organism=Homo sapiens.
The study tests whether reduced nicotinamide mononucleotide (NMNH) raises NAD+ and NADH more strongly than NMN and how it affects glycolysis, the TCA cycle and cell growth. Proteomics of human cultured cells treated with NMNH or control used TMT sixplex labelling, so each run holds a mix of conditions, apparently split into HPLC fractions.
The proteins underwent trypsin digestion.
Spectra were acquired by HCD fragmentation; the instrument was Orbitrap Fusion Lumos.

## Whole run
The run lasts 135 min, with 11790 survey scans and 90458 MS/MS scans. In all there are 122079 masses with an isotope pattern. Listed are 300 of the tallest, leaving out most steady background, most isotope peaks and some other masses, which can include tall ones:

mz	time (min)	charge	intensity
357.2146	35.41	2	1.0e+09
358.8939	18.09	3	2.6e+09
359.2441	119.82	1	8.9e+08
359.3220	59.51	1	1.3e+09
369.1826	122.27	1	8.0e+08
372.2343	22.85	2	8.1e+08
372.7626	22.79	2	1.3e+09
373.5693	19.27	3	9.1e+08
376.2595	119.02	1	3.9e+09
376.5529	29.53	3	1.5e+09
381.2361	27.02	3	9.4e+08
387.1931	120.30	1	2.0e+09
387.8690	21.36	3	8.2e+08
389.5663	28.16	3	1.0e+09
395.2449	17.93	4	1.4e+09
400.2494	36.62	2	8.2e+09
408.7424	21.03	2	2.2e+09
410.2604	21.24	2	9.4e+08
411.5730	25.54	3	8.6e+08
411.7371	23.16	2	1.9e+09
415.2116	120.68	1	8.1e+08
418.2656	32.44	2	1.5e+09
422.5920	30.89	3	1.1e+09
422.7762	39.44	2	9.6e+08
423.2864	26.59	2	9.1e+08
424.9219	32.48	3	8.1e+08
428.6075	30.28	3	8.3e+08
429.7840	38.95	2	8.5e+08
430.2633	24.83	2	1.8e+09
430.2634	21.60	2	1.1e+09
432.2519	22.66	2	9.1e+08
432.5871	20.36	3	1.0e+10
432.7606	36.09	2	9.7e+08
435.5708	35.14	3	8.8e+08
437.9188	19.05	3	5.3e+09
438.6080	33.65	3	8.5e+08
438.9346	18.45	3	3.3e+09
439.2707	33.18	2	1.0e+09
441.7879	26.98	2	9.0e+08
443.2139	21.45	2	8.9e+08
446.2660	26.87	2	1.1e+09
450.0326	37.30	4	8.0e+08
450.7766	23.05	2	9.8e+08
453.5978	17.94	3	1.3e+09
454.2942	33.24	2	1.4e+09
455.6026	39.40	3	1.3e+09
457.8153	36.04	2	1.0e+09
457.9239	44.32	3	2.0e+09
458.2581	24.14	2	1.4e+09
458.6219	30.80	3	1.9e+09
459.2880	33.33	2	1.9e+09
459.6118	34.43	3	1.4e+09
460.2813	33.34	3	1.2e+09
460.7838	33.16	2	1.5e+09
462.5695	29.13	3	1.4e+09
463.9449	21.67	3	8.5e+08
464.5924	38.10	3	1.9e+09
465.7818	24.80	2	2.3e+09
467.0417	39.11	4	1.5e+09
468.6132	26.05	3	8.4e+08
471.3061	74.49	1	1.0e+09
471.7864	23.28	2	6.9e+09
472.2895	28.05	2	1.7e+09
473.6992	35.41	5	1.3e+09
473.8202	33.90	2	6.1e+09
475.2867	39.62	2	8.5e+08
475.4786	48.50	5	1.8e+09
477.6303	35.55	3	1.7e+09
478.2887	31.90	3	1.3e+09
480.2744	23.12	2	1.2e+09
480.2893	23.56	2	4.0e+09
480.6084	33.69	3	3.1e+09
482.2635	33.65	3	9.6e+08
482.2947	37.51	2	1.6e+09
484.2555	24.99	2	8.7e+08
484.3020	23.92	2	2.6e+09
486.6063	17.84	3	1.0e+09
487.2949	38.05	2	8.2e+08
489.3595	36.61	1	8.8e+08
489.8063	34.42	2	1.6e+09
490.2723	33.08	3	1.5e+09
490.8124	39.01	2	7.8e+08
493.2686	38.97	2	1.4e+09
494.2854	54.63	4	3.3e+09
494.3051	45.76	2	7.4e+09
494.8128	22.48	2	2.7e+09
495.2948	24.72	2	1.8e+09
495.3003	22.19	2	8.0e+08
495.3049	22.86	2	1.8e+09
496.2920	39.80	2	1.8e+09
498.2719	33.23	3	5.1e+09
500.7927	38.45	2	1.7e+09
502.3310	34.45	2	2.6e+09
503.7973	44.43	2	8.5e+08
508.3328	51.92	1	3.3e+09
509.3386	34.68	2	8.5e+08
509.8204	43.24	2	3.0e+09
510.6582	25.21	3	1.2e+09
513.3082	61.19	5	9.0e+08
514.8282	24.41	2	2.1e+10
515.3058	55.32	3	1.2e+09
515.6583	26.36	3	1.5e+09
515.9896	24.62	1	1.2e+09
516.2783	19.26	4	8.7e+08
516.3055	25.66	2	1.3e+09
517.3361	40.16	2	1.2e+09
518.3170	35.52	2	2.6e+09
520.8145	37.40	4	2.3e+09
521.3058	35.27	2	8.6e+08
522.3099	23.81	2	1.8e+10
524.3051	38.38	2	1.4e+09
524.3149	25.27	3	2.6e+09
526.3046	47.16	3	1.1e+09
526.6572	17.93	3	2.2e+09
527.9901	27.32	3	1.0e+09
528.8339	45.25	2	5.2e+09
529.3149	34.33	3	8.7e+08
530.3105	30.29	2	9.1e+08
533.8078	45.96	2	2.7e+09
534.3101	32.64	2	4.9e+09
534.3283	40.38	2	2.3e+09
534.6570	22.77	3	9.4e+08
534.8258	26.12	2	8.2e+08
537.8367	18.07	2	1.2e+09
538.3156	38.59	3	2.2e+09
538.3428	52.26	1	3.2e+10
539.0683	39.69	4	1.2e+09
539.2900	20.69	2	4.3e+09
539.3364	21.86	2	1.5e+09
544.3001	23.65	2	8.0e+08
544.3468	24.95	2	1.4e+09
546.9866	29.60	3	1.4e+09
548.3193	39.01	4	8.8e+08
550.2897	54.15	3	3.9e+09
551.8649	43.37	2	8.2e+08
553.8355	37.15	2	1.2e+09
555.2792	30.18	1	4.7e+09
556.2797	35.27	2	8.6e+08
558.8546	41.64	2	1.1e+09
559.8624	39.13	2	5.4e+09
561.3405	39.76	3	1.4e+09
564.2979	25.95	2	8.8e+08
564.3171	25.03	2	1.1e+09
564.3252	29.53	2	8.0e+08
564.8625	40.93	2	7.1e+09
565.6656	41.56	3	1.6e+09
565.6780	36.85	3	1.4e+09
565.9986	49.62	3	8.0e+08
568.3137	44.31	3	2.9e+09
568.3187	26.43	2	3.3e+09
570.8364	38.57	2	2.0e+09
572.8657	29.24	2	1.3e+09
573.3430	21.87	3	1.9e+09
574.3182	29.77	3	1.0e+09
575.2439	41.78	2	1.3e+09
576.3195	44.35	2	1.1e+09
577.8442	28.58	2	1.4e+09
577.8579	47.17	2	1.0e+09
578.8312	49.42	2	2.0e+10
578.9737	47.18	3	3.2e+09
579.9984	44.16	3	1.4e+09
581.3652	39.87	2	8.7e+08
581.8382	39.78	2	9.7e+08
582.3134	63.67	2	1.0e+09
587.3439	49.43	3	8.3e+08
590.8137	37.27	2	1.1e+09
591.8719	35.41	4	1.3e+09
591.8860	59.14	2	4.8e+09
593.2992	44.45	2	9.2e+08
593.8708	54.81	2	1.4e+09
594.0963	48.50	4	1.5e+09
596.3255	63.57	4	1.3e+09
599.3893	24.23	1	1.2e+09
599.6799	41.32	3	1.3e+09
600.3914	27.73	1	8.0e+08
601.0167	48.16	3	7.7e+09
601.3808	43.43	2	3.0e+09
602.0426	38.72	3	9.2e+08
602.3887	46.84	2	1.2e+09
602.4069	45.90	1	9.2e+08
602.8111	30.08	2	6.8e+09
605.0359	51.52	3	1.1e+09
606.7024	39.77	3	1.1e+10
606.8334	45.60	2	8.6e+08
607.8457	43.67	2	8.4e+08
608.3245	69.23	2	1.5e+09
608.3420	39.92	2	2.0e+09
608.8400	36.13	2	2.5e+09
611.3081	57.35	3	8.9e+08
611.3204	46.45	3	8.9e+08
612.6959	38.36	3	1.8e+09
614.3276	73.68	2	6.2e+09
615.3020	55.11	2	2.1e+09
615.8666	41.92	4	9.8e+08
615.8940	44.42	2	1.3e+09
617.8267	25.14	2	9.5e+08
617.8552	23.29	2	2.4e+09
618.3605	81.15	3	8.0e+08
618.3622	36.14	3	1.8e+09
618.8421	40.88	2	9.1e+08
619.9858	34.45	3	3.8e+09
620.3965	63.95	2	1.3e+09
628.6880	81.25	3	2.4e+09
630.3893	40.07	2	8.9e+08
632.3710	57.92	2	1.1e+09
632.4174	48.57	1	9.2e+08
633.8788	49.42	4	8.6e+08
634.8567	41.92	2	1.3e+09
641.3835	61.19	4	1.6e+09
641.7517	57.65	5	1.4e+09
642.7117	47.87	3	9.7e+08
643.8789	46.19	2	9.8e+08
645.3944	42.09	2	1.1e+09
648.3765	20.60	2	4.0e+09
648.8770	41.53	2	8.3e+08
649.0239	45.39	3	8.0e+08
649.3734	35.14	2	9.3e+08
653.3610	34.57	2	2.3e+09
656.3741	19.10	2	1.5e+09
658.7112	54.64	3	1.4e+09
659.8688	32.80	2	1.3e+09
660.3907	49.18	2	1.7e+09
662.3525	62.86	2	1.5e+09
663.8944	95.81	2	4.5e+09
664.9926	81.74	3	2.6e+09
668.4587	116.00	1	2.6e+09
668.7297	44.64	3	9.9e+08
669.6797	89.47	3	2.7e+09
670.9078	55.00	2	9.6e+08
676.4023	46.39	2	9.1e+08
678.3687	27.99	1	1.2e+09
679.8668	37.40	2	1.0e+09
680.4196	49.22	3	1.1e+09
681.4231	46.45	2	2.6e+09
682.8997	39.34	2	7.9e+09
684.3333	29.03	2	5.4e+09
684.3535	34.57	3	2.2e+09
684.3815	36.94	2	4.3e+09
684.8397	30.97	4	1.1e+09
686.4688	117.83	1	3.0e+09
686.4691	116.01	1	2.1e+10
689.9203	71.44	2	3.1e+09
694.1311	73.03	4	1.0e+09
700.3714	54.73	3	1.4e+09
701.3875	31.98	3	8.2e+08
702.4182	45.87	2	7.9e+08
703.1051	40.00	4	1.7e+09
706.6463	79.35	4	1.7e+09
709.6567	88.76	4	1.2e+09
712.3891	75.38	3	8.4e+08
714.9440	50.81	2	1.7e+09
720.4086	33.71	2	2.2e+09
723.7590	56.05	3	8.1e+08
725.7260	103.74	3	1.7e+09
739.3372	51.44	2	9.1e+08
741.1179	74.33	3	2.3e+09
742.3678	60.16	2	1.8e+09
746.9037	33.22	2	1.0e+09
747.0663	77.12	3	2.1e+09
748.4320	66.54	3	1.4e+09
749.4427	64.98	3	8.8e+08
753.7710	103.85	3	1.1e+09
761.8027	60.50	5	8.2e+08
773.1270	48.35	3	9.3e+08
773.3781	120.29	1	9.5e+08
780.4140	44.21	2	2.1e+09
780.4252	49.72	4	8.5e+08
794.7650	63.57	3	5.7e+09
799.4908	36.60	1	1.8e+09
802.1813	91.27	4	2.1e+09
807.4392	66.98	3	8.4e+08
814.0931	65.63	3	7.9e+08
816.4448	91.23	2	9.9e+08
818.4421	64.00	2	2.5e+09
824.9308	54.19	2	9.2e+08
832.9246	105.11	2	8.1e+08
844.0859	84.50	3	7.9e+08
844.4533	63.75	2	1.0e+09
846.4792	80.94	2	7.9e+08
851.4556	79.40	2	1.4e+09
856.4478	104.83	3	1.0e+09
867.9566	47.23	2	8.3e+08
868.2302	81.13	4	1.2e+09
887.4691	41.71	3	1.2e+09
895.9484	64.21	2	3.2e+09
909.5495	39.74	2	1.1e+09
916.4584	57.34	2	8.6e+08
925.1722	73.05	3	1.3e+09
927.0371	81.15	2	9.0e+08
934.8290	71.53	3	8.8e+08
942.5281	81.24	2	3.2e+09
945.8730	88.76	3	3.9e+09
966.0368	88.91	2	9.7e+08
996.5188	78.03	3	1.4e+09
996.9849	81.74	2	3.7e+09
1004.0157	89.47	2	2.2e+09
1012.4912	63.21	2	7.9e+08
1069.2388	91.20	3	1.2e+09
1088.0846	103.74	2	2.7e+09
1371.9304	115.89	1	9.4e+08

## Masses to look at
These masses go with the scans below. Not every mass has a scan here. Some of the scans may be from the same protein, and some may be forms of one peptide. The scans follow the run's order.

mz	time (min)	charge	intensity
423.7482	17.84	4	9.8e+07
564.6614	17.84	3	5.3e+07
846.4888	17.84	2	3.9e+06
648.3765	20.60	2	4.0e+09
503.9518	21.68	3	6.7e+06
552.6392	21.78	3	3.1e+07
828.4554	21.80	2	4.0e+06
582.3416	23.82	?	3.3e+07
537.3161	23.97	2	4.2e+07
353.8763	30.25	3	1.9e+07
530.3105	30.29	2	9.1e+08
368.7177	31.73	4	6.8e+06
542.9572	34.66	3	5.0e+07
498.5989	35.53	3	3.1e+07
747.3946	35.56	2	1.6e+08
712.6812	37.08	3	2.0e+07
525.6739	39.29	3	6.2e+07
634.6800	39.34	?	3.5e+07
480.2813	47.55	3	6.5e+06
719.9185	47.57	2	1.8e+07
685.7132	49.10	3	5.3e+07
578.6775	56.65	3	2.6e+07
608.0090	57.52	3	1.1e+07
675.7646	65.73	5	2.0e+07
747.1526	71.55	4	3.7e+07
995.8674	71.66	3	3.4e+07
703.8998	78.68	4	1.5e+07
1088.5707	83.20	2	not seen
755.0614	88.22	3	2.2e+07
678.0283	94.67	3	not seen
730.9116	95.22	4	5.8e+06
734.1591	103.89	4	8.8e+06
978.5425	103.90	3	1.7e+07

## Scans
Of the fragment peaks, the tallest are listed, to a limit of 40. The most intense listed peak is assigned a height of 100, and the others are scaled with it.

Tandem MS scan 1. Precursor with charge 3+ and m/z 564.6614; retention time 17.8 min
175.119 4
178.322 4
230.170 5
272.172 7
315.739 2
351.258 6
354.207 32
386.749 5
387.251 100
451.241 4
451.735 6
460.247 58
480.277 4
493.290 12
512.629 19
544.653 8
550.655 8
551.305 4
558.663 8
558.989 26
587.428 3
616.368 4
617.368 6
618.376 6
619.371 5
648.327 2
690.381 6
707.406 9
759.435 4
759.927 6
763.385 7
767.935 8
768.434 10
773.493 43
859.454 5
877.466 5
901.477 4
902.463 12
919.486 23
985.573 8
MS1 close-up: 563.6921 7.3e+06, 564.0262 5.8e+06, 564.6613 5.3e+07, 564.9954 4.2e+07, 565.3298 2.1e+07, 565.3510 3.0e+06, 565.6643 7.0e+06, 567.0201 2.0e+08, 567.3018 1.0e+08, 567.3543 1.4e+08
Plausible peptides:
  (tmt)-K(tmt)ADPDAAHRPR | 99%
What each peak is:
387.251 b3++
460.247 y8++
773.493 b3
354.207 y6++
558.989 parent-NH3+++
919.486 y8
902.463 y8-NH3
493.290 b5++
707.406 y6
558.663 parent-H2O+++
985.573 b5
272.172 y2
451.735 y8-NH3++
690.381 y6-NH3
230.170 whole tag
901.477 y8-H2O
759.435 b10++
175.119 y1
451.241 y8-H2O++
587.428 b1
648.327 int. PDAAHR

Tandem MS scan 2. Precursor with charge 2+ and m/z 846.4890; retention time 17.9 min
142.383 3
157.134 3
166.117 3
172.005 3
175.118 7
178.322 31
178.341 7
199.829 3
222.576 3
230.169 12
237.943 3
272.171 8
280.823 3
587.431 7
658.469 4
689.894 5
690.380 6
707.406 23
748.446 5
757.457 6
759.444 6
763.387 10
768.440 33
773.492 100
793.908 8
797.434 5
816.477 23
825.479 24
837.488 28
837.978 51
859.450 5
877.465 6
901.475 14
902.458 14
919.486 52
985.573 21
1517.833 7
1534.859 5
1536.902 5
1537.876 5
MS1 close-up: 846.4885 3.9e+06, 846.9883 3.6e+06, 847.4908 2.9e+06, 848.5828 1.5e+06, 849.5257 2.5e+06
Same neutral mass as scan 1, in a different charge state and at about the same time. The peaks in common include that scan's b1, b3, b5, b10++, y1, y2, y6 and y8.
Plausible peptides:
  (tmt)-K(tmt)ADPDAAHRPR | 99%
What each peak is:
773.492 b3
919.486 y8
837.978 parent-NH3++
837.488 parent-H2O++
707.406 y6
985.573 b5
901.475 y8-H2O
902.458 y8-NH3
230.169 whole tag
272.171 y2
1517.833 b10
175.118 y1
587.431 b1
690.380 y6-NH3
759.444 b10++
658.469 b2

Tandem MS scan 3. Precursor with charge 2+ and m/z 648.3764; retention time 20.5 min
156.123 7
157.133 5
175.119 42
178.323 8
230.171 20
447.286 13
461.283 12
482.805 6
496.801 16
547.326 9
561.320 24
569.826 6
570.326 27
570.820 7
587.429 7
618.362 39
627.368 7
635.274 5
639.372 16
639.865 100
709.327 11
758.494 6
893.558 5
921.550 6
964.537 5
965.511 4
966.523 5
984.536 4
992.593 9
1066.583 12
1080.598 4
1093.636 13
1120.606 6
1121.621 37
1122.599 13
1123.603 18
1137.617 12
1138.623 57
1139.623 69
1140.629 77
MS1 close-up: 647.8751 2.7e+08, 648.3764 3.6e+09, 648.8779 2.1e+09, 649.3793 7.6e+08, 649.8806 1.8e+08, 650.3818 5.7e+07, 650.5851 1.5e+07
Plausible peptides:
  (tmt)-K(tmt)GNYAER | 98%
What each peak is:
639.865 parent-NH3++
175.119 y1
561.320 b6++
230.171 whole tag
496.801 b5++
639.372 parent-H2O++
461.283 b4++
709.327 y6
992.593 b5
587.429 b1
758.494 b3
921.550 b4
893.558 a4
635.274 y5-NH3

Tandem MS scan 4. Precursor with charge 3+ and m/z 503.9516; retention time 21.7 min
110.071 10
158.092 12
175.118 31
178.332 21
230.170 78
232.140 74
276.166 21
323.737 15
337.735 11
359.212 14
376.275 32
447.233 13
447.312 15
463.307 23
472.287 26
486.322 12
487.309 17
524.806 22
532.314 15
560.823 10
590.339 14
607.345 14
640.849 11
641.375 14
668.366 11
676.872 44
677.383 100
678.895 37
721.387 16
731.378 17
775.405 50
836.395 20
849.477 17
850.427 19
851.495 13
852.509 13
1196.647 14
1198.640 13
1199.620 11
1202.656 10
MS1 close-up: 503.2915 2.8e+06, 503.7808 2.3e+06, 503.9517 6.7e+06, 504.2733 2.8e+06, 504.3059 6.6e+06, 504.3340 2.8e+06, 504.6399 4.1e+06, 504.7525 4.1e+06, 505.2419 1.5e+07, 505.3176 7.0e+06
Plausible peptides:
  (tmt)-SK(tmt)PYEGSQR | 90%
What each peak is:
230.170 whole tag
175.118 y1
836.395 y7
532.314 b5++
447.233 y4
158.092 y1-NH3
337.735 b2++
668.366 b8++
560.823 b6++

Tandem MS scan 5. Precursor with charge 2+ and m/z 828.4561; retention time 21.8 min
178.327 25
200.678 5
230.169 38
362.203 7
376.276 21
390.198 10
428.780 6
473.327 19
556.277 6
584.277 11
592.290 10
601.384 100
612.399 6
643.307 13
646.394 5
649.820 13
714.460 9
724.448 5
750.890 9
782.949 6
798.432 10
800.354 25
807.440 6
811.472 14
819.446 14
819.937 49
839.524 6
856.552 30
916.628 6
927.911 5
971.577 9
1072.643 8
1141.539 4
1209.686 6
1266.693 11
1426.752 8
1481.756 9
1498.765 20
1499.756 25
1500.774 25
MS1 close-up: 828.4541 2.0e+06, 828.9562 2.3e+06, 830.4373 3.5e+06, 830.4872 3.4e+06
Plausible peptides:
  (tmt)-C(cam)GHTN(deam)NLRPK(tmt) | 99%
What each peak is:
819.937 parent-NH3++
230.169 whole tag
856.552 y5
800.354 b5
376.276 y1
473.327 y2
819.446 parent-H2O++
584.277 b3
1266.693 y9
390.198 b1
592.290 b8++
971.577 y6
1072.643 y7
362.203 a1
1209.686 y8
556.277 a3
612.399 y3-NH3
428.780 y5++
839.524 y5-NH3

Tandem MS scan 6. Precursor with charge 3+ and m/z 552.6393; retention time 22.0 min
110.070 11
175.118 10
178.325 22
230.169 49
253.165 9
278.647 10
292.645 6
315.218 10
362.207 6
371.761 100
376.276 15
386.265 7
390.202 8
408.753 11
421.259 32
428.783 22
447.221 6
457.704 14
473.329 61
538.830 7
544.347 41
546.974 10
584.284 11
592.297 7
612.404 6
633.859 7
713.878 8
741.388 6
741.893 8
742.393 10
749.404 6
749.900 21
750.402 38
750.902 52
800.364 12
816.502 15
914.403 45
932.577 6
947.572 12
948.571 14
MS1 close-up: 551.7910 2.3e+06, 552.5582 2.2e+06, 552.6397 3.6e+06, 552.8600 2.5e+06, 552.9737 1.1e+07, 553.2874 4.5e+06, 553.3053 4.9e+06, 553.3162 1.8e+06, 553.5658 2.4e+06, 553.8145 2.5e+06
The same neutral mass as scan 5, in a different charge state and at about the same time. Recurring here: that scan's b1, b3, b5, b8++, y1, y2 and y5++.
Plausible peptides:
  (tmt)-C(cam)GHTN(deam)NLRPK(tmt) | 75%
  (tmt)-C(cam)GHTNN(deam)LRPK(tmt) | 20%
Localization is not certain.
What each peak is under the best match:
371.761 y4++
473.329 y2
230.169 whole tag
914.403 b6
428.783 y5++
376.276 y1
457.704 b6++
800.364 b5
110.070 immonium H
584.284 b3
315.218 y3++
390.202 b1
592.297 b8++
633.859 y9++
292.645 b3++
612.404 y3-NH3
362.207 a1
447.221 b2

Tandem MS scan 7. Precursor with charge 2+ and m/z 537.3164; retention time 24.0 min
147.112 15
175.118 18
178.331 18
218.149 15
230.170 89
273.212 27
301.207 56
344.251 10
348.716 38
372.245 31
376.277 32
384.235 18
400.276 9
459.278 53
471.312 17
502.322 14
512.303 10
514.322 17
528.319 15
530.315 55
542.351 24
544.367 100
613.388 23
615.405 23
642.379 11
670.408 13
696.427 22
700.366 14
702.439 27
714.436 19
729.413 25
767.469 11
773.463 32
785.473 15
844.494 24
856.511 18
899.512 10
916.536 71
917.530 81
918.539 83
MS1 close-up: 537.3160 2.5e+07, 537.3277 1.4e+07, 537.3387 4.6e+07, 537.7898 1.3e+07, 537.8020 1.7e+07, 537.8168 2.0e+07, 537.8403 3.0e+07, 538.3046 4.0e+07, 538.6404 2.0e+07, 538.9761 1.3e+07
Plausible peptides:
  (tmt)-AVNQSIGR | 99%
What each peak is:
230.170 whole tag
301.207 b1
273.212 a1
729.413 b5
175.118 y1
514.322 b3
528.319 parent-H2O++
642.379 b4
899.512 b7
400.276 b2
Likely co-fragmented peptide: (tmt)-AASAPAK(tmt)/2 at m/z 537.34, with b2 372.245, y1 376.277, b3 459.278, b4 530.315, y3 544.367, y4 615.405, y5 702.439

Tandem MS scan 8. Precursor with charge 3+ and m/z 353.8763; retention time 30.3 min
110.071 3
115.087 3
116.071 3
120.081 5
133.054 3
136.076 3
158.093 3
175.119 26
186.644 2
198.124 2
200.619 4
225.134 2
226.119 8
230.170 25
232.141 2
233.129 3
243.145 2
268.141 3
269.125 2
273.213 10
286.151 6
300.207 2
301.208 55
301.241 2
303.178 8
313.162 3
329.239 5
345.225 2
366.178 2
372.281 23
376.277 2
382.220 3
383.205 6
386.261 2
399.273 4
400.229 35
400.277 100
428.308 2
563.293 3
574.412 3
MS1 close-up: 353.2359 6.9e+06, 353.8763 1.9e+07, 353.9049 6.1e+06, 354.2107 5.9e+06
Plausible peptides:
  (tmt)-AVPYPQR | 98%
What each peak is:
400.277 b2
301.208 b1
400.229 y3
175.119 y1
230.170 whole tag
372.281 a2
273.213 a1
303.178 y2
226.119 int. PQ
383.205 y3-NH3
286.151 y2-NH3
200.619 y3++
158.093 y1-NH3
563.293 y4
382.220 y3-H2O
136.076 immonium Y
198.124 int. PQ-CO

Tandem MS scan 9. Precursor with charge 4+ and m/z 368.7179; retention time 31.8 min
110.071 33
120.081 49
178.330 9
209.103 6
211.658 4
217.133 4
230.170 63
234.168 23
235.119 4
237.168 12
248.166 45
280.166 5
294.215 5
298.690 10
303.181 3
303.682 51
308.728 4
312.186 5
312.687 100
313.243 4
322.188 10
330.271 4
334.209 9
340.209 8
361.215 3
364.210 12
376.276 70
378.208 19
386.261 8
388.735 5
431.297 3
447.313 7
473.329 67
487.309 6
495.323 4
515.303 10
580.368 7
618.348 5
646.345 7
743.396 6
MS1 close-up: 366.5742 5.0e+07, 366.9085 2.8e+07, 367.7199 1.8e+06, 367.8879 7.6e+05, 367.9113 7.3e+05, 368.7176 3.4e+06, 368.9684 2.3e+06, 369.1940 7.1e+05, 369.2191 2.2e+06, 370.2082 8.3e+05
Plausible peptides:
  HK(tmt)EMPFPK(tmt) | 95%
What each peak is:
312.687 b3++
376.276 y1
473.329 y2
230.170 whole tag
303.682 b3-H2O++
120.081 immonium F
248.166 b2++
110.071 immonium H
378.208 b4++
237.168 y2++
487.309 int. K(tmt)E
618.348 int. K(tmt)EM
495.323 b2

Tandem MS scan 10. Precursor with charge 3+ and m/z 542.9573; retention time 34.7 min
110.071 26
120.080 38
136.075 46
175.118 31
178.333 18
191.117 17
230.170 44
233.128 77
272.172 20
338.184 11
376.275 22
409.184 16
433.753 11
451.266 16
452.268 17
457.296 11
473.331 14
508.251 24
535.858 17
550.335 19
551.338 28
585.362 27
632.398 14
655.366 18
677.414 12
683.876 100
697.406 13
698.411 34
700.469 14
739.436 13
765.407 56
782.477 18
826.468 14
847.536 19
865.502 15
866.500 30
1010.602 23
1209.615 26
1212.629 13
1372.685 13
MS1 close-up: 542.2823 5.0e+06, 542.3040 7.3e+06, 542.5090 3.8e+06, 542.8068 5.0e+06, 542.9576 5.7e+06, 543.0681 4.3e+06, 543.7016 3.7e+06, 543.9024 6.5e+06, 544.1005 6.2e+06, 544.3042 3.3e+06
Plausible peptides: no peptide assigned

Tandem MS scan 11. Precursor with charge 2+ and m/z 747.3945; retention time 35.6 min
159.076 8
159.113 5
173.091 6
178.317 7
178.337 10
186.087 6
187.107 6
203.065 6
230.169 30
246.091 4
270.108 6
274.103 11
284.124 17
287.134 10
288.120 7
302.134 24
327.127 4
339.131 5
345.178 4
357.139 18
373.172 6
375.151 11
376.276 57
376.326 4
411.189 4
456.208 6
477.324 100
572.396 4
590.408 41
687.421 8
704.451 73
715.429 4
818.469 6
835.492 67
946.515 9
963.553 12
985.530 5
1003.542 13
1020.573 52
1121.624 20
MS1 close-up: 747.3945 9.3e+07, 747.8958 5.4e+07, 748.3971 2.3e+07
Plausible peptides:
  VSDATGQMNLTK(tmt) | 99%
What each peak is:
477.324 y2
704.451 y4
835.492 y5
376.276 y1
1020.573 y7
590.408 y3
230.169 whole tag
302.134 b3
1121.624 y8
284.124 b3-H2O
1003.542 y7-NH3
963.553 y6
274.103 int. SDA
375.151 int. SDAT
287.134 int. TGQ
946.515 y6-NH3
687.421 y4-NH3
159.076 int. TG
288.120 int. DAT
456.208 b5-H2O
186.087 int. GQ
173.091 int. AT
187.107 b2
373.172 b4
203.065 int. SD
818.469 y5-NH3
270.108 int. DAT-H2O
159.113 a2
246.091 int. MN
572.396 y3-H2O
345.178 a4

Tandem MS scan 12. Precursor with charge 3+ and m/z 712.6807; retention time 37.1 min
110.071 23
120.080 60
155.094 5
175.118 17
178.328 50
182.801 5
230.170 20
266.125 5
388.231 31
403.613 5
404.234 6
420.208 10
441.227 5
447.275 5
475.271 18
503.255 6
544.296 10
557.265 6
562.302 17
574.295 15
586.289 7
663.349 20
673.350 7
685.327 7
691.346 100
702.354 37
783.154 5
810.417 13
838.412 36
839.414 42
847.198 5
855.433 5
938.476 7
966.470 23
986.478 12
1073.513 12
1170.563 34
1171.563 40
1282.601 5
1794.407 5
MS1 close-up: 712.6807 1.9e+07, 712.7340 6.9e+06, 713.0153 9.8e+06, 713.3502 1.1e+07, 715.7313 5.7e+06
Plausible peptides:
  (tmt)-SSASEFQPSFHQADNVR | 99%
What each peak is:
691.346 b5
120.080 immonium F
839.414 y7
1171.563 y10 13C
702.354 y6
838.412 b6
1170.563 y10
388.231 y3
966.470 b7
110.071 immonium H
663.349 a5
230.170 whole tag
475.271 b3
562.302 b4
175.118 y1
574.295 y5
810.417 a6
1073.513 y9
986.478 y8
420.208 y7++
544.296 b4-H2O
938.476 a7
685.327 y6-NH3
404.234 b2
557.265 y5-NH3
503.255 y4
447.275 a3
266.125 int. HQ

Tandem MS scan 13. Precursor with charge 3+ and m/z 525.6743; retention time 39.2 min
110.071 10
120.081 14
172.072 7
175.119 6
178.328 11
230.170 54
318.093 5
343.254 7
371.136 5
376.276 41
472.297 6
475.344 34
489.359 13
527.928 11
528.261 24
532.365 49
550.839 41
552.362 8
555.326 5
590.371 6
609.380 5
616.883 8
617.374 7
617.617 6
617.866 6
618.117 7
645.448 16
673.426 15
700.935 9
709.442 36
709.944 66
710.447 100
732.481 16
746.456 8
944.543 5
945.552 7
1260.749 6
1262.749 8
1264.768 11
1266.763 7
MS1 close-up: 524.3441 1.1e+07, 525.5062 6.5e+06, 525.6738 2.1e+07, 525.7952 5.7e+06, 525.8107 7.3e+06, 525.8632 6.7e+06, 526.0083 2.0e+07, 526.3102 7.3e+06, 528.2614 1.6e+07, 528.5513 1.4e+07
Plausible peptides:
  (tmt)-LEK(tmt)GVDVK(tmt) | 99%
What each peak is:
230.170 whole tag
376.276 y1
550.839 b6++
475.344 y2
616.883 y7++
746.456 y5
552.362 y6++
343.254 b1
472.297 b2
590.371 y3

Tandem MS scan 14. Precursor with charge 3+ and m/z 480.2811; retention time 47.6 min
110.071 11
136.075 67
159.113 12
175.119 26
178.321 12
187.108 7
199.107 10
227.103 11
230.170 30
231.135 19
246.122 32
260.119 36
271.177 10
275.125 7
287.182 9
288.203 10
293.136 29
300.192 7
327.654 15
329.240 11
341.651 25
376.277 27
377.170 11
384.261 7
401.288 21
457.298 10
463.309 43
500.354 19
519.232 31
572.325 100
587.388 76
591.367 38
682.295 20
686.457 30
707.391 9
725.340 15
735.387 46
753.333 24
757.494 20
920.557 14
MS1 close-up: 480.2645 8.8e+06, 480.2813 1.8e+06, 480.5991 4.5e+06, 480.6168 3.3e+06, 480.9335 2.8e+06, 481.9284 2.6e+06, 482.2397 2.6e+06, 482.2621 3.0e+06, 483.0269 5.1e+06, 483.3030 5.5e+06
Plausible peptides:
  (tmt)-VQDYIQSK(tmt) | 99%
What each peak is:
572.325 b3
136.075 immonium Y
735.387 b4
463.309 y2
591.367 y3
230.170 whole tag
376.277 y1
329.240 b1
457.298 b2
707.391 a4
287.182 y3-H2O++

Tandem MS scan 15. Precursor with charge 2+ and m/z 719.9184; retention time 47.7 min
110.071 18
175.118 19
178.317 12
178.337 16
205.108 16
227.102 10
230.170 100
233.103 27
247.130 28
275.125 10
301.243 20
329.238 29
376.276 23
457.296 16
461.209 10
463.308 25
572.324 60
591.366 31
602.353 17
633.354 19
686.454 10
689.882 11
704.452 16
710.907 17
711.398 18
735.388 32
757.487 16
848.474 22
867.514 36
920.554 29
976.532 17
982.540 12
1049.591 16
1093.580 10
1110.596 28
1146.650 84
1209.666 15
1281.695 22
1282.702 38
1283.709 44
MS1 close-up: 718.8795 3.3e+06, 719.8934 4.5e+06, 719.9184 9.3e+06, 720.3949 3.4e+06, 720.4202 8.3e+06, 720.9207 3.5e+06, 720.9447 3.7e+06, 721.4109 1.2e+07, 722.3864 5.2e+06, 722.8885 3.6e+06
The same neutral mass as scan 14, at another charge and at about the same time. The peaks in common include scan 14's b1, b2, b3, b4, y1, y2 and y3.
Plausible peptides:
  (tmt)-VQDYIQSK(tmt) | 99%
What each peak is:
230.170 whole tag
572.324 b3
867.514 y5
735.388 b4
591.366 y3
329.238 b1
1110.596 y7
463.308 y2
376.276 y1
848.474 b5
301.243 a1
710.907 parent-H2O++
976.532 b6
704.452 y4
457.296 b2
982.540 y6
1093.580 y7-NH3

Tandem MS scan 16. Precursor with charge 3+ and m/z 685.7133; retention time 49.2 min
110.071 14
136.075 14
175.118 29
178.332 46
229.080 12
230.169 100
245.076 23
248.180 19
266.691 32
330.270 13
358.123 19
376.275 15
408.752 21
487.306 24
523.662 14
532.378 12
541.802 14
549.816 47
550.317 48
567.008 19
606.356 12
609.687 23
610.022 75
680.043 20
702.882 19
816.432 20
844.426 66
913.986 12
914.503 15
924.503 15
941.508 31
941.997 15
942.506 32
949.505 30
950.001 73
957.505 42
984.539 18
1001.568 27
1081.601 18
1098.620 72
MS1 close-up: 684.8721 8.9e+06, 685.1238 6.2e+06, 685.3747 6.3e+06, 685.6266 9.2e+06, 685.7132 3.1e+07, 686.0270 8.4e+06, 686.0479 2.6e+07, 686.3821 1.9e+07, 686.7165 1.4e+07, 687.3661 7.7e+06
Plausible peptides:
  (ac)-ADEEK(tmt)LPPGWEK(tmt)R | 99%
What each peak is:
230.169 whole tag
1098.620 y7
844.426 b5
550.317 y7++ 13C
549.816 y7++
957.505 b6
266.691 y2++
175.118 y1
1001.568 y6
609.687 y11+++
816.432 a5
358.123 b3
1081.601 y7-NH3
984.539 y6-NH3
924.503 int. PPGWEK(tmt)
532.378 y2
606.356 y8++
229.080 b2

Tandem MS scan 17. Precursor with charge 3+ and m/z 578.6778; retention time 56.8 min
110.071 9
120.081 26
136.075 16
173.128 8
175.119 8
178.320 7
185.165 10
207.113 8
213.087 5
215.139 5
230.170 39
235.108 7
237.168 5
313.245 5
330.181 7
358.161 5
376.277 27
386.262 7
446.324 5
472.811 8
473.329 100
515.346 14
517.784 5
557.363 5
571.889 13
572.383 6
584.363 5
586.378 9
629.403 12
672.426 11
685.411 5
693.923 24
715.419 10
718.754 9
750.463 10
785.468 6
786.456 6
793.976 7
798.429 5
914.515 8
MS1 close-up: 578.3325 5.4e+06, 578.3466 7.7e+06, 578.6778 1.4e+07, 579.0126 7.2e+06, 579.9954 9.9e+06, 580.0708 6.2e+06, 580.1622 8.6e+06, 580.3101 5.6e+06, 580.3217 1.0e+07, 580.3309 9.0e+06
Plausible peptides:
  FSIEDLK(tmt)AQPK(tmt) | 99%
What each peak is:
473.329 y2
230.170 whole tag
376.277 y1
120.081 immonium F
693.923 y8++
515.346 y5++
571.889 y6++
629.403 y7++
672.426 y4
750.463 y9++
715.419 int. EDLK(tmt)
586.378 int. DLK(tmt)
207.113 a2
330.181 b3-H2O
235.108 b2
793.976 y10++
785.468 y10-NH3++
584.363 y3-NH3
237.168 y2++
685.411 y8-NH3++
358.161 int. IED
557.363 int. K(tmt)AQ

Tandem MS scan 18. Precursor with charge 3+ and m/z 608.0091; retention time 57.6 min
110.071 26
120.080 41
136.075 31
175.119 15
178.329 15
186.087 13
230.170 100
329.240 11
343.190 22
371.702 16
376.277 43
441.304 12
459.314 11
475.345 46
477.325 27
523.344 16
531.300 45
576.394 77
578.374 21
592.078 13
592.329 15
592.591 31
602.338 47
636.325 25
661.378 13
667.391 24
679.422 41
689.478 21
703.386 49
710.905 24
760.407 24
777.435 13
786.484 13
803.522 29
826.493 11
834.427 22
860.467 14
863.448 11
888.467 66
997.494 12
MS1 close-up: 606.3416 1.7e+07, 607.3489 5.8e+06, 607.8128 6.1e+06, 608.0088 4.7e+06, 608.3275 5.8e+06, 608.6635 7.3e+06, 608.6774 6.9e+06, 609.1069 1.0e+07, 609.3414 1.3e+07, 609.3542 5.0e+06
Plausible peptides:
  (tmt)-VSDATGQMNLTK(tmt)V | 99%
What each peak is:
230.170 whole tag
576.394 y3
888.467 b7
703.386 b5
602.338 b4
475.345 y2
531.300 b3
803.522 y5
760.407 b6
689.478 y4
860.467 a7
329.240 b1

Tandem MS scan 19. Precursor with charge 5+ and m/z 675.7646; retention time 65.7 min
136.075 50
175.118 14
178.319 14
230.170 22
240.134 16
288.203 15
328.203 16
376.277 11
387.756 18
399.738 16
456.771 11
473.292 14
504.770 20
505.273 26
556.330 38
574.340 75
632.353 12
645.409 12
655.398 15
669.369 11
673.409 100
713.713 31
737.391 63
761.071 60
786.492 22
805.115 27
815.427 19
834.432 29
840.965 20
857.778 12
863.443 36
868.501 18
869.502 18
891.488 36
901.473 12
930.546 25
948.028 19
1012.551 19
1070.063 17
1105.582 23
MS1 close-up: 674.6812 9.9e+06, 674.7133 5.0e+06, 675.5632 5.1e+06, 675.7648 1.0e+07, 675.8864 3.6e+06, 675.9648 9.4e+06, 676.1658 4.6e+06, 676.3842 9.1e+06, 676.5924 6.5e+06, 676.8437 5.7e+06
Plausible peptides:
  (tmt)-GSVTVLSGYAADEITHC(cam)IRPQDIK(tmt)ER isolated at M+1 | 99%
What each peak is:
673.409 b5
574.340 b4
737.391 y16+++
761.071 y17+++
136.075 immonium Y
556.330 b4-H2O
863.443 y20+++
891.488 y12++
713.713 y15+++
834.432 y19+++
930.546 b8
1105.582 y16++
786.492 b6
230.170 whole tag
840.965 y11++
948.028 y13++
1012.551 y14++
815.427 y18+++
387.756 y4++
1070.063 y15++
655.398 b5-H2O
473.292 b3
175.118 y1
632.353 y13+++

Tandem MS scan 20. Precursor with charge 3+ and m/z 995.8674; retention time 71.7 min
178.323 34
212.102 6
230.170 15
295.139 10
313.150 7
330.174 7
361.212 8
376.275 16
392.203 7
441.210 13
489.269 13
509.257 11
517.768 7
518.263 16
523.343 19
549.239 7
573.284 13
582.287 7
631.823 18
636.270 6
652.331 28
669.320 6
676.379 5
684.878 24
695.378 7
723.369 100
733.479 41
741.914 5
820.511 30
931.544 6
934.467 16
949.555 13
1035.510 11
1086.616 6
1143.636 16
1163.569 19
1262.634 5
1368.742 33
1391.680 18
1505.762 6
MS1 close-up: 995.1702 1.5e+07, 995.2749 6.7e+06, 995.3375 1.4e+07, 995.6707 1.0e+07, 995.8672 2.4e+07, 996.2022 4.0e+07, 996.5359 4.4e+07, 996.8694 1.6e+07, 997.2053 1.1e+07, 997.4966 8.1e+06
Plausible peptides:
  (tmt)-MQYAPNTQVEILPQGHESPIFK(tmt) | 99%
What each peak is:
723.369 b4
733.479 y4
1368.742 y10
820.511 y5
652.331 b3
684.878 y10++
1163.569 b8
523.343 y2
1391.680 b10
376.275 y1
934.467 b6
1143.636 y8
230.170 whole tag
949.555 y6
489.269 b2
441.210 int. PNTQ
1035.510 b7
295.139 int. PNT-H2O
361.212 b1
549.239 int. PQGHE
695.378 a4
313.150 int. PNT
669.320 int. PNTQVE
1086.616 y7
212.102 int. PN
931.544 y6-H2O
636.270 int. PQGHES
1262.634 b9

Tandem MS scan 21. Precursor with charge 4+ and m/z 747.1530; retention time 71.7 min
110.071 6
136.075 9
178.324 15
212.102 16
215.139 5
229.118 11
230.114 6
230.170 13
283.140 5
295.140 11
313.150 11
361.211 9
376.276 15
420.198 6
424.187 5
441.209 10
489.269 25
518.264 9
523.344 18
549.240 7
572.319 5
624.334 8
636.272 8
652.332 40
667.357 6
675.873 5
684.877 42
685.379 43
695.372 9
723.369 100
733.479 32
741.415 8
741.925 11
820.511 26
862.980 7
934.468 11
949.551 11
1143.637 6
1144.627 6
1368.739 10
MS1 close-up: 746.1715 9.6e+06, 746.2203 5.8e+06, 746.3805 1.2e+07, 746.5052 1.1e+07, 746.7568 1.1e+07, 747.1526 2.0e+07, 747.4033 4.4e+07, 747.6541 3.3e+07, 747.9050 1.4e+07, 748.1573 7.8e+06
Same neutral mass as scan 20, in a different charge state and at about the same time. The peaks in common include that scan's y1, y2, y4, y5, y6, y8, y10 and y10++.
Plausible peptides:
  (tmt)-MQYAPNTQVEILPQGHESPIFK(tmt) | 99%
What each peak is:
723.369 b4
685.379 y10++ 13C
684.877 y10++
652.332 b3
733.479 y4
820.511 y5
489.269 b2
523.344 y2
212.102 int. PN
376.276 y1
230.170 whole tag
295.140 int. PNT-H2O
949.551 y6
934.468 b6
229.118 int. VE
313.150 int. PNT
441.209 int. PNTQ
1368.739 y10
695.372 a4
361.211 b1
136.075 immonium Y
741.415 y11++
624.334 a3
636.272 int. PQGHES
549.240 int. PQGHE
110.071 immonium H
230.114 int. TQ
1143.637 y8
420.198 int. PQGH
283.140 int. APN
675.873 y10-H2O++
572.319 y8++

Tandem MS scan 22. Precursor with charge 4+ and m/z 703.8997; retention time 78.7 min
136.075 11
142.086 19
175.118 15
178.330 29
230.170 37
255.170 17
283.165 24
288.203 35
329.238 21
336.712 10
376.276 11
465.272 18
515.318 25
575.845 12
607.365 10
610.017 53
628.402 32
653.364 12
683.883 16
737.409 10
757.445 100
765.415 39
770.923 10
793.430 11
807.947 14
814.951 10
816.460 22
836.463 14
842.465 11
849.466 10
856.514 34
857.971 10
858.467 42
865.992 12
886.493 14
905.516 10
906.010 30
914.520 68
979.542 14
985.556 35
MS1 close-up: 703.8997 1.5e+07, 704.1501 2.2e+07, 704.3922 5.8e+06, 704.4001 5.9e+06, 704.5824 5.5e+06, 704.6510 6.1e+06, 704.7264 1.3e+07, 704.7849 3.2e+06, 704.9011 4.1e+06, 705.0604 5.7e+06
Plausible peptides:
  (tmt)-VWLEVEPVGMLK(tmt)EGDRVEIR | 99%
What each peak is:
757.445 b4
914.520 y14++
610.017 y14+++
230.170 whole tag
985.556 b6
288.203 y2
856.514 b5
628.402 b3
906.010 y14-NH3++
515.318 b2
816.460 y12++
329.238 b1
175.118 y1
807.947 y12-NH3++
865.992 y13++
842.465 b18+++
905.516 y14-H2O++
336.712 y5++

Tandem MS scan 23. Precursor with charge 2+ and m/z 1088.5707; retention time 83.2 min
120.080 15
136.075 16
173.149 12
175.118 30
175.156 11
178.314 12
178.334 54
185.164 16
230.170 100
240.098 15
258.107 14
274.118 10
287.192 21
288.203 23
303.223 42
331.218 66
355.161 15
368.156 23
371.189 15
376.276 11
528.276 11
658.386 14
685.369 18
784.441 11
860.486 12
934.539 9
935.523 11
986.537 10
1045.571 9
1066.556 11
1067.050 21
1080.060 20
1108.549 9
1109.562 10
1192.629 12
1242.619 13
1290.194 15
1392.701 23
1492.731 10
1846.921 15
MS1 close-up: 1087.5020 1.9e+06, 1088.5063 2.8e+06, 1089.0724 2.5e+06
Plausible peptides:
  (tmt)-TPEQVAEEEYLLQELR | 99%
What each peak is:
230.170 whole tag
331.218 b1
303.223 a1
175.118 y1
288.203 y2
1392.701 y11
1080.060 parent-NH3++
685.369 b4
136.075 immonium Y
240.098 int. EQ-H2O
355.161 int. PEQ
658.386 y5
258.107 int. EQ
1242.619 b9
1192.629 y9
784.441 b5
528.276 y4-NH3
934.539 y7
1045.571 y8-H2O

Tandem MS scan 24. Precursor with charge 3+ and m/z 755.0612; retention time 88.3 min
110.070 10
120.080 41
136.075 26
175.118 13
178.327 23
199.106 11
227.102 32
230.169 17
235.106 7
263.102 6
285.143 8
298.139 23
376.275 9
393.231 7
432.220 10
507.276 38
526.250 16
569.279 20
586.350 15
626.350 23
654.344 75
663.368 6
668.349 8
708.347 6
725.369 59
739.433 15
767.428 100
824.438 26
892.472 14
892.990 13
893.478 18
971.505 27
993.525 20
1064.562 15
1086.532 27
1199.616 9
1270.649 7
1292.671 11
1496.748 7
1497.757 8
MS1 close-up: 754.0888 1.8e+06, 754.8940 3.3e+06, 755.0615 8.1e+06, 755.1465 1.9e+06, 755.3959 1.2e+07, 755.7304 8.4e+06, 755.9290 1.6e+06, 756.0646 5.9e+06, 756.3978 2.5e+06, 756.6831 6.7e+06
Plausible peptides:
  (tmt)-YNFLPEALDFVGVHQER | 99%
What each peak is:
767.428 b4
654.344 b3
725.369 y6
120.080 immonium F
507.276 b2
227.102 int. PE
1086.532 y9
971.505 y8
136.075 immonium Y
824.438 y7
626.350 a3
298.139 int. PEA
569.279 y4
993.525 b6
230.169 whole tag
526.250 int. PEALD
1064.562 b7
739.433 a4
175.118 y1
1292.671 b9
199.106 int. PE-CO
432.220 y3
110.070 immonium H
1199.616 y10
668.349 y5
285.143 y4++
1497.757 y13 13C
393.231 b1
235.106 int. DF-CO
1496.748 y13
1270.649 y11
263.102 int. DF
708.347 y6-NH3

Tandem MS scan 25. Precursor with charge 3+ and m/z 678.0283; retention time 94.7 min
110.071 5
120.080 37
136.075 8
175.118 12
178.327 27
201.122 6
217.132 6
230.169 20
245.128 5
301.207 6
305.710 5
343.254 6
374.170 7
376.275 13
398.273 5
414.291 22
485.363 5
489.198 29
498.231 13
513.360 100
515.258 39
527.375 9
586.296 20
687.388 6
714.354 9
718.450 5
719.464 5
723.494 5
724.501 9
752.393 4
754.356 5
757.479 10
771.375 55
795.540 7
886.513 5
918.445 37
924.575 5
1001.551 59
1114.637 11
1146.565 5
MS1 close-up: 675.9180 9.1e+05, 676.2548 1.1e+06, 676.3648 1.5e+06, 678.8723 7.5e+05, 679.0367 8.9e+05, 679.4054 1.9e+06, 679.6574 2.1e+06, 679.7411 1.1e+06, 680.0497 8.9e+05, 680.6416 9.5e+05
Plausible peptides:
  (tmt)-ALVPFEDLFGQAPGGER | 99%
What each peak is:
513.360 b3
1001.551 b7
771.375 y8
515.258 y5
120.080 immonium F
918.445 y9
489.198 int. PFED
414.291 b2
586.296 y6
230.169 whole tag
498.231 y5-NH3
175.118 y1
1114.637 b8
757.479 b5
714.354 y7
374.170 int. PFE
301.207 b1
217.132 int. PF-CO
245.128 int. PF
1146.565 y11
485.363 a3

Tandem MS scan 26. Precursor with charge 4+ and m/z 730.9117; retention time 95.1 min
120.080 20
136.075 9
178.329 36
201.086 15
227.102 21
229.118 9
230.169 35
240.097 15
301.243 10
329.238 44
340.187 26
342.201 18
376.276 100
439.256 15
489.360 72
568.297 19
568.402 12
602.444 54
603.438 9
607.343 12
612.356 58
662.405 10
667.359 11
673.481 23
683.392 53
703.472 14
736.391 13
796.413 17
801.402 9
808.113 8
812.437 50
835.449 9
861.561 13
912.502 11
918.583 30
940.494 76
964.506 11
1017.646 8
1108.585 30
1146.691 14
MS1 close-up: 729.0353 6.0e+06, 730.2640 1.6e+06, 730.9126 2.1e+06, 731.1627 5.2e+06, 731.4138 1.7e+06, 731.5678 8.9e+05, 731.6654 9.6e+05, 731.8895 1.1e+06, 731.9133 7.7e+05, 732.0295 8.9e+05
Plausible peptides:
  (tmt)-VPGEAEQPAPELVEVEVGSTALLK(tmt) | 99%
What each peak is:
376.276 y1
940.494 b7
489.360 y2
612.356 b4
602.444 y3
683.392 b5
812.437 b6
329.238 b1
230.169 whole tag
1108.585 b9
918.583 y7
340.187 int. PEL
673.481 y4
227.102 int. PE
568.297 int. PELVE
342.201 int. ELV
201.086 int. EA
439.256 int. PELV
1146.691 y9
861.561 y6
607.343 int. PAPELV
912.502 a7
301.243 a1
229.118 int. VE
1017.646 y8

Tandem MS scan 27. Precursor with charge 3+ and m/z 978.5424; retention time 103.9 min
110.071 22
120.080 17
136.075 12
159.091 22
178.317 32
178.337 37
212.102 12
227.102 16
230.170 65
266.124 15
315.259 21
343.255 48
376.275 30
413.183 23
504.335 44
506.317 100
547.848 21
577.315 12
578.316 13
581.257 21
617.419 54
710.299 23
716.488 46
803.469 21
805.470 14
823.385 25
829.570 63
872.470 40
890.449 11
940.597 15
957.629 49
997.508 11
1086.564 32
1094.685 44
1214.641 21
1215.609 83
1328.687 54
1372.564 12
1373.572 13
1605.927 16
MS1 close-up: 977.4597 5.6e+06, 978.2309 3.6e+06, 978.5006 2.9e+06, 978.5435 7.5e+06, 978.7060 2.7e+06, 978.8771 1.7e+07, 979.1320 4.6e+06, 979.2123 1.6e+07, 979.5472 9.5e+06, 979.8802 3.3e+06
Plausible peptides:
  (tmt)-LYPPGDVDEIPEWVHQLVIQK(tmt) | 99%
What each peak is:
506.317 b2
1215.609 b9
230.170 whole tag
829.570 y5
617.419 y3
1328.687 b10
957.629 y6
343.255 b1
716.488 y4
1094.685 y7
504.335 y2
872.470 b6
1086.564 b8
376.275 y1
413.183 int. PEW
159.091 immonium W
110.071 immonium H
547.848 y7++
803.469 y11++
315.259 a1
581.257 int. PPGDVD
1605.927 y11
227.102 int. PE
266.124 int. HQ
940.597 y6-NH3
136.075 immonium Y

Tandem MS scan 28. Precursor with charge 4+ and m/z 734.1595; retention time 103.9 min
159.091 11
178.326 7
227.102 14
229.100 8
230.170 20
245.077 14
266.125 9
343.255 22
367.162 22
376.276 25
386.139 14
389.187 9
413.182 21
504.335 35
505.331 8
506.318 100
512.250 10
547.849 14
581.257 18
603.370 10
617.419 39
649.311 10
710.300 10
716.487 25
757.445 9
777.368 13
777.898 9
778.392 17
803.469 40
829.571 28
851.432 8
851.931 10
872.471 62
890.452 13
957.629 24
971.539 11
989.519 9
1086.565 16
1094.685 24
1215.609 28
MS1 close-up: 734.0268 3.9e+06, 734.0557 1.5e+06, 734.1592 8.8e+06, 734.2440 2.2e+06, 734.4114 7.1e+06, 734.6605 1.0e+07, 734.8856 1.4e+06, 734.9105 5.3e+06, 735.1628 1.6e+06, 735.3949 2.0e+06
The same neutral mass as scan 27, in a different charge state and at about the same time. The peaks in common include that scan's y2, y3, y4, y5, y6, y7, y7++ and y11++.
Plausible peptides:
  (tmt)-LYPPGDVDEIPEWVHQLVIQK(tmt) | 99%
What each peak is:
506.318 b2
872.471 b6
803.469 y11++
617.419 y3
504.335 y2
829.571 y5
1215.609 b9
376.276 y1
716.487 y4
1094.685 y7
957.629 y6
343.255 b1
367.162 int. PPGD
413.182 int. PEW
230.170 whole tag
581.257 int. PPGDVD
1086.565 b8
227.102 int. PE
547.849 y7++
245.077 int. DE
777.368 int. PEWVHQ
971.539 b7
159.091 immonium W
649.311 int. PEWVH
512.250 int. PEWV
603.370 b3
266.125 int. HQ
757.445 b5

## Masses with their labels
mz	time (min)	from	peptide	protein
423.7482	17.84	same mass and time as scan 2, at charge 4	(tmt)-K(tmt)ADPDAAHRPR	ALKBH5
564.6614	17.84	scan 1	(tmt)-K(tmt)ADPDAAHRPR	ALKBH5
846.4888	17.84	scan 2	(tmt)-K(tmt)ADPDAAHRPR	ALKBH5
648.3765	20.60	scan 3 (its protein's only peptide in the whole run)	(tmt)-K(tmt)GNYAER	H2AC6 (or a close relative) (rests on one peptide)
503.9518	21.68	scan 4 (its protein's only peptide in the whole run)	(tmt)-SK(tmt)PYEGSQR	DOCK5 (rests on one peptide)
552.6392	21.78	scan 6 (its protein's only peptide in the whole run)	(tmt)-C(cam)GHTN(deam)NLRPK(tmt) (site uncertain)	UBA52 (rests on one peptide)
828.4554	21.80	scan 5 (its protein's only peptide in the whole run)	(tmt)-C(cam)GHTN(deam)NLRPK(tmt)	UBA52 (rests on one peptide)
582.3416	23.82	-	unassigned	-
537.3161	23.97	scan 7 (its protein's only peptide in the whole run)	(tmt)-AVNQSIGR	DDX12P (or a close relative) (rests on one peptide)
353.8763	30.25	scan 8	(tmt)-AVPYPQR	CSN2 of Bos taurus, a contaminant
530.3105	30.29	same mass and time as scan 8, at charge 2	(tmt)-AVPYPQR	CSN2 of Bos taurus, a contaminant
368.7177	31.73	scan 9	HK(tmt)EMPFPK(tmt)	CSN2 of Bos taurus, a contaminant
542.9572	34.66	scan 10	unassigned	-
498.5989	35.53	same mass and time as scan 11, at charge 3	VSDATGQMNLTK(tmt)	CAPG
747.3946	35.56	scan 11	VSDATGQMNLTK(tmt)	CAPG
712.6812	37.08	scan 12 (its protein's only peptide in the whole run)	(tmt)-SSASEFQPSFHQADNVR	CRTC3 (rests on one peptide)
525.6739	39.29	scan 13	(tmt)-LEK(tmt)GVDVK(tmt)	THYN1
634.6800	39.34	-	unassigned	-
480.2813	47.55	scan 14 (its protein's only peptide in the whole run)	(tmt)-VQDYIQSK(tmt)	PFKFB2 (rests on one peptide)
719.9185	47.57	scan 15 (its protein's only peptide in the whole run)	(tmt)-VQDYIQSK(tmt)	PFKFB2 (rests on one peptide)
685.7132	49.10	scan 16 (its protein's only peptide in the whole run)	(ac)-ADEEK(tmt)LPPGWEK(tmt)R	PIN1P1 (or a close relative) (rests on one peptide)
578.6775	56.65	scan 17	FSIEDLK(tmt)AQPK(tmt)	THYN1
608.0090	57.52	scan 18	(tmt)-VSDATGQMNLTK(tmt)V	CAPG
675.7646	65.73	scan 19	(tmt)-GSVTVLSGYAADEITHC(cam)IRPQDIK(tmt)ER isolated at M+1	ALKBH5
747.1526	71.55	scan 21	(tmt)-MQYAPNTQVEILPQGHESPIFK(tmt)	CAPG
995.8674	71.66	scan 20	(tmt)-MQYAPNTQVEILPQGHESPIFK(tmt)	CAPG
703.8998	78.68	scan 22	(tmt)-VWLEVEPVGMLK(tmt)EGDRVEIR	MCAM
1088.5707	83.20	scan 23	(tmt)-TPEQVAEEEYLLQELR	DMAP1
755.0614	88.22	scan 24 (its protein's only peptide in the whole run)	(tmt)-YNFLPEALDFVGVHQER	NUP188 (rests on one peptide)
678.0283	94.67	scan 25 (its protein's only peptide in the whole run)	(tmt)-ALVPFEDLFGQAPGGER	ECSIT (rests on one peptide)
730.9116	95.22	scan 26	(tmt)-VPGEAEQPAPELVEVEVGSTALLK(tmt)	MCAM
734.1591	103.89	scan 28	(tmt)-LYPPGDVDEIPEWVHQLVIQK(tmt)	ALKBH5
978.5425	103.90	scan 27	(tmt)-LYPPGDVDEIPEWVHQLVIQK(tmt)	ALKBH5

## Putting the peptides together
- Scans 1, 2, 19, 27 and 28: 3 peptides of RNA demethylase ALKBH5 (ALKBH5, Q6P6C2). These scans cover residues 155-175, 251-276 and 328-338 of its 394 residues.
- Scans 8 and 9: 2 peptides of Beta-casein (CSN2, P02666, Bos taurus), a common contaminant. These scans cover residues 121-128 and 192-198 of its 224 residues.
- Scans 11, 18, 20 and 21: 3 peptides of Macrophage-capping protein (CAPG, P40121). These scans cover residues 254-266 and 320-341 of its 348 residues.
- Scans 13 and 17: 2 peptides of Thymocyte nuclear protein 1 (THYN1, Q9P016). These scans cover residues 67-85 of its 225 residues.
- Scans 22 and 26: 2 peptides of Cell surface glycoprotein MUC18 (MCAM, P43121). These scans cover residues 24-47 and 252-271 of its 646 residues.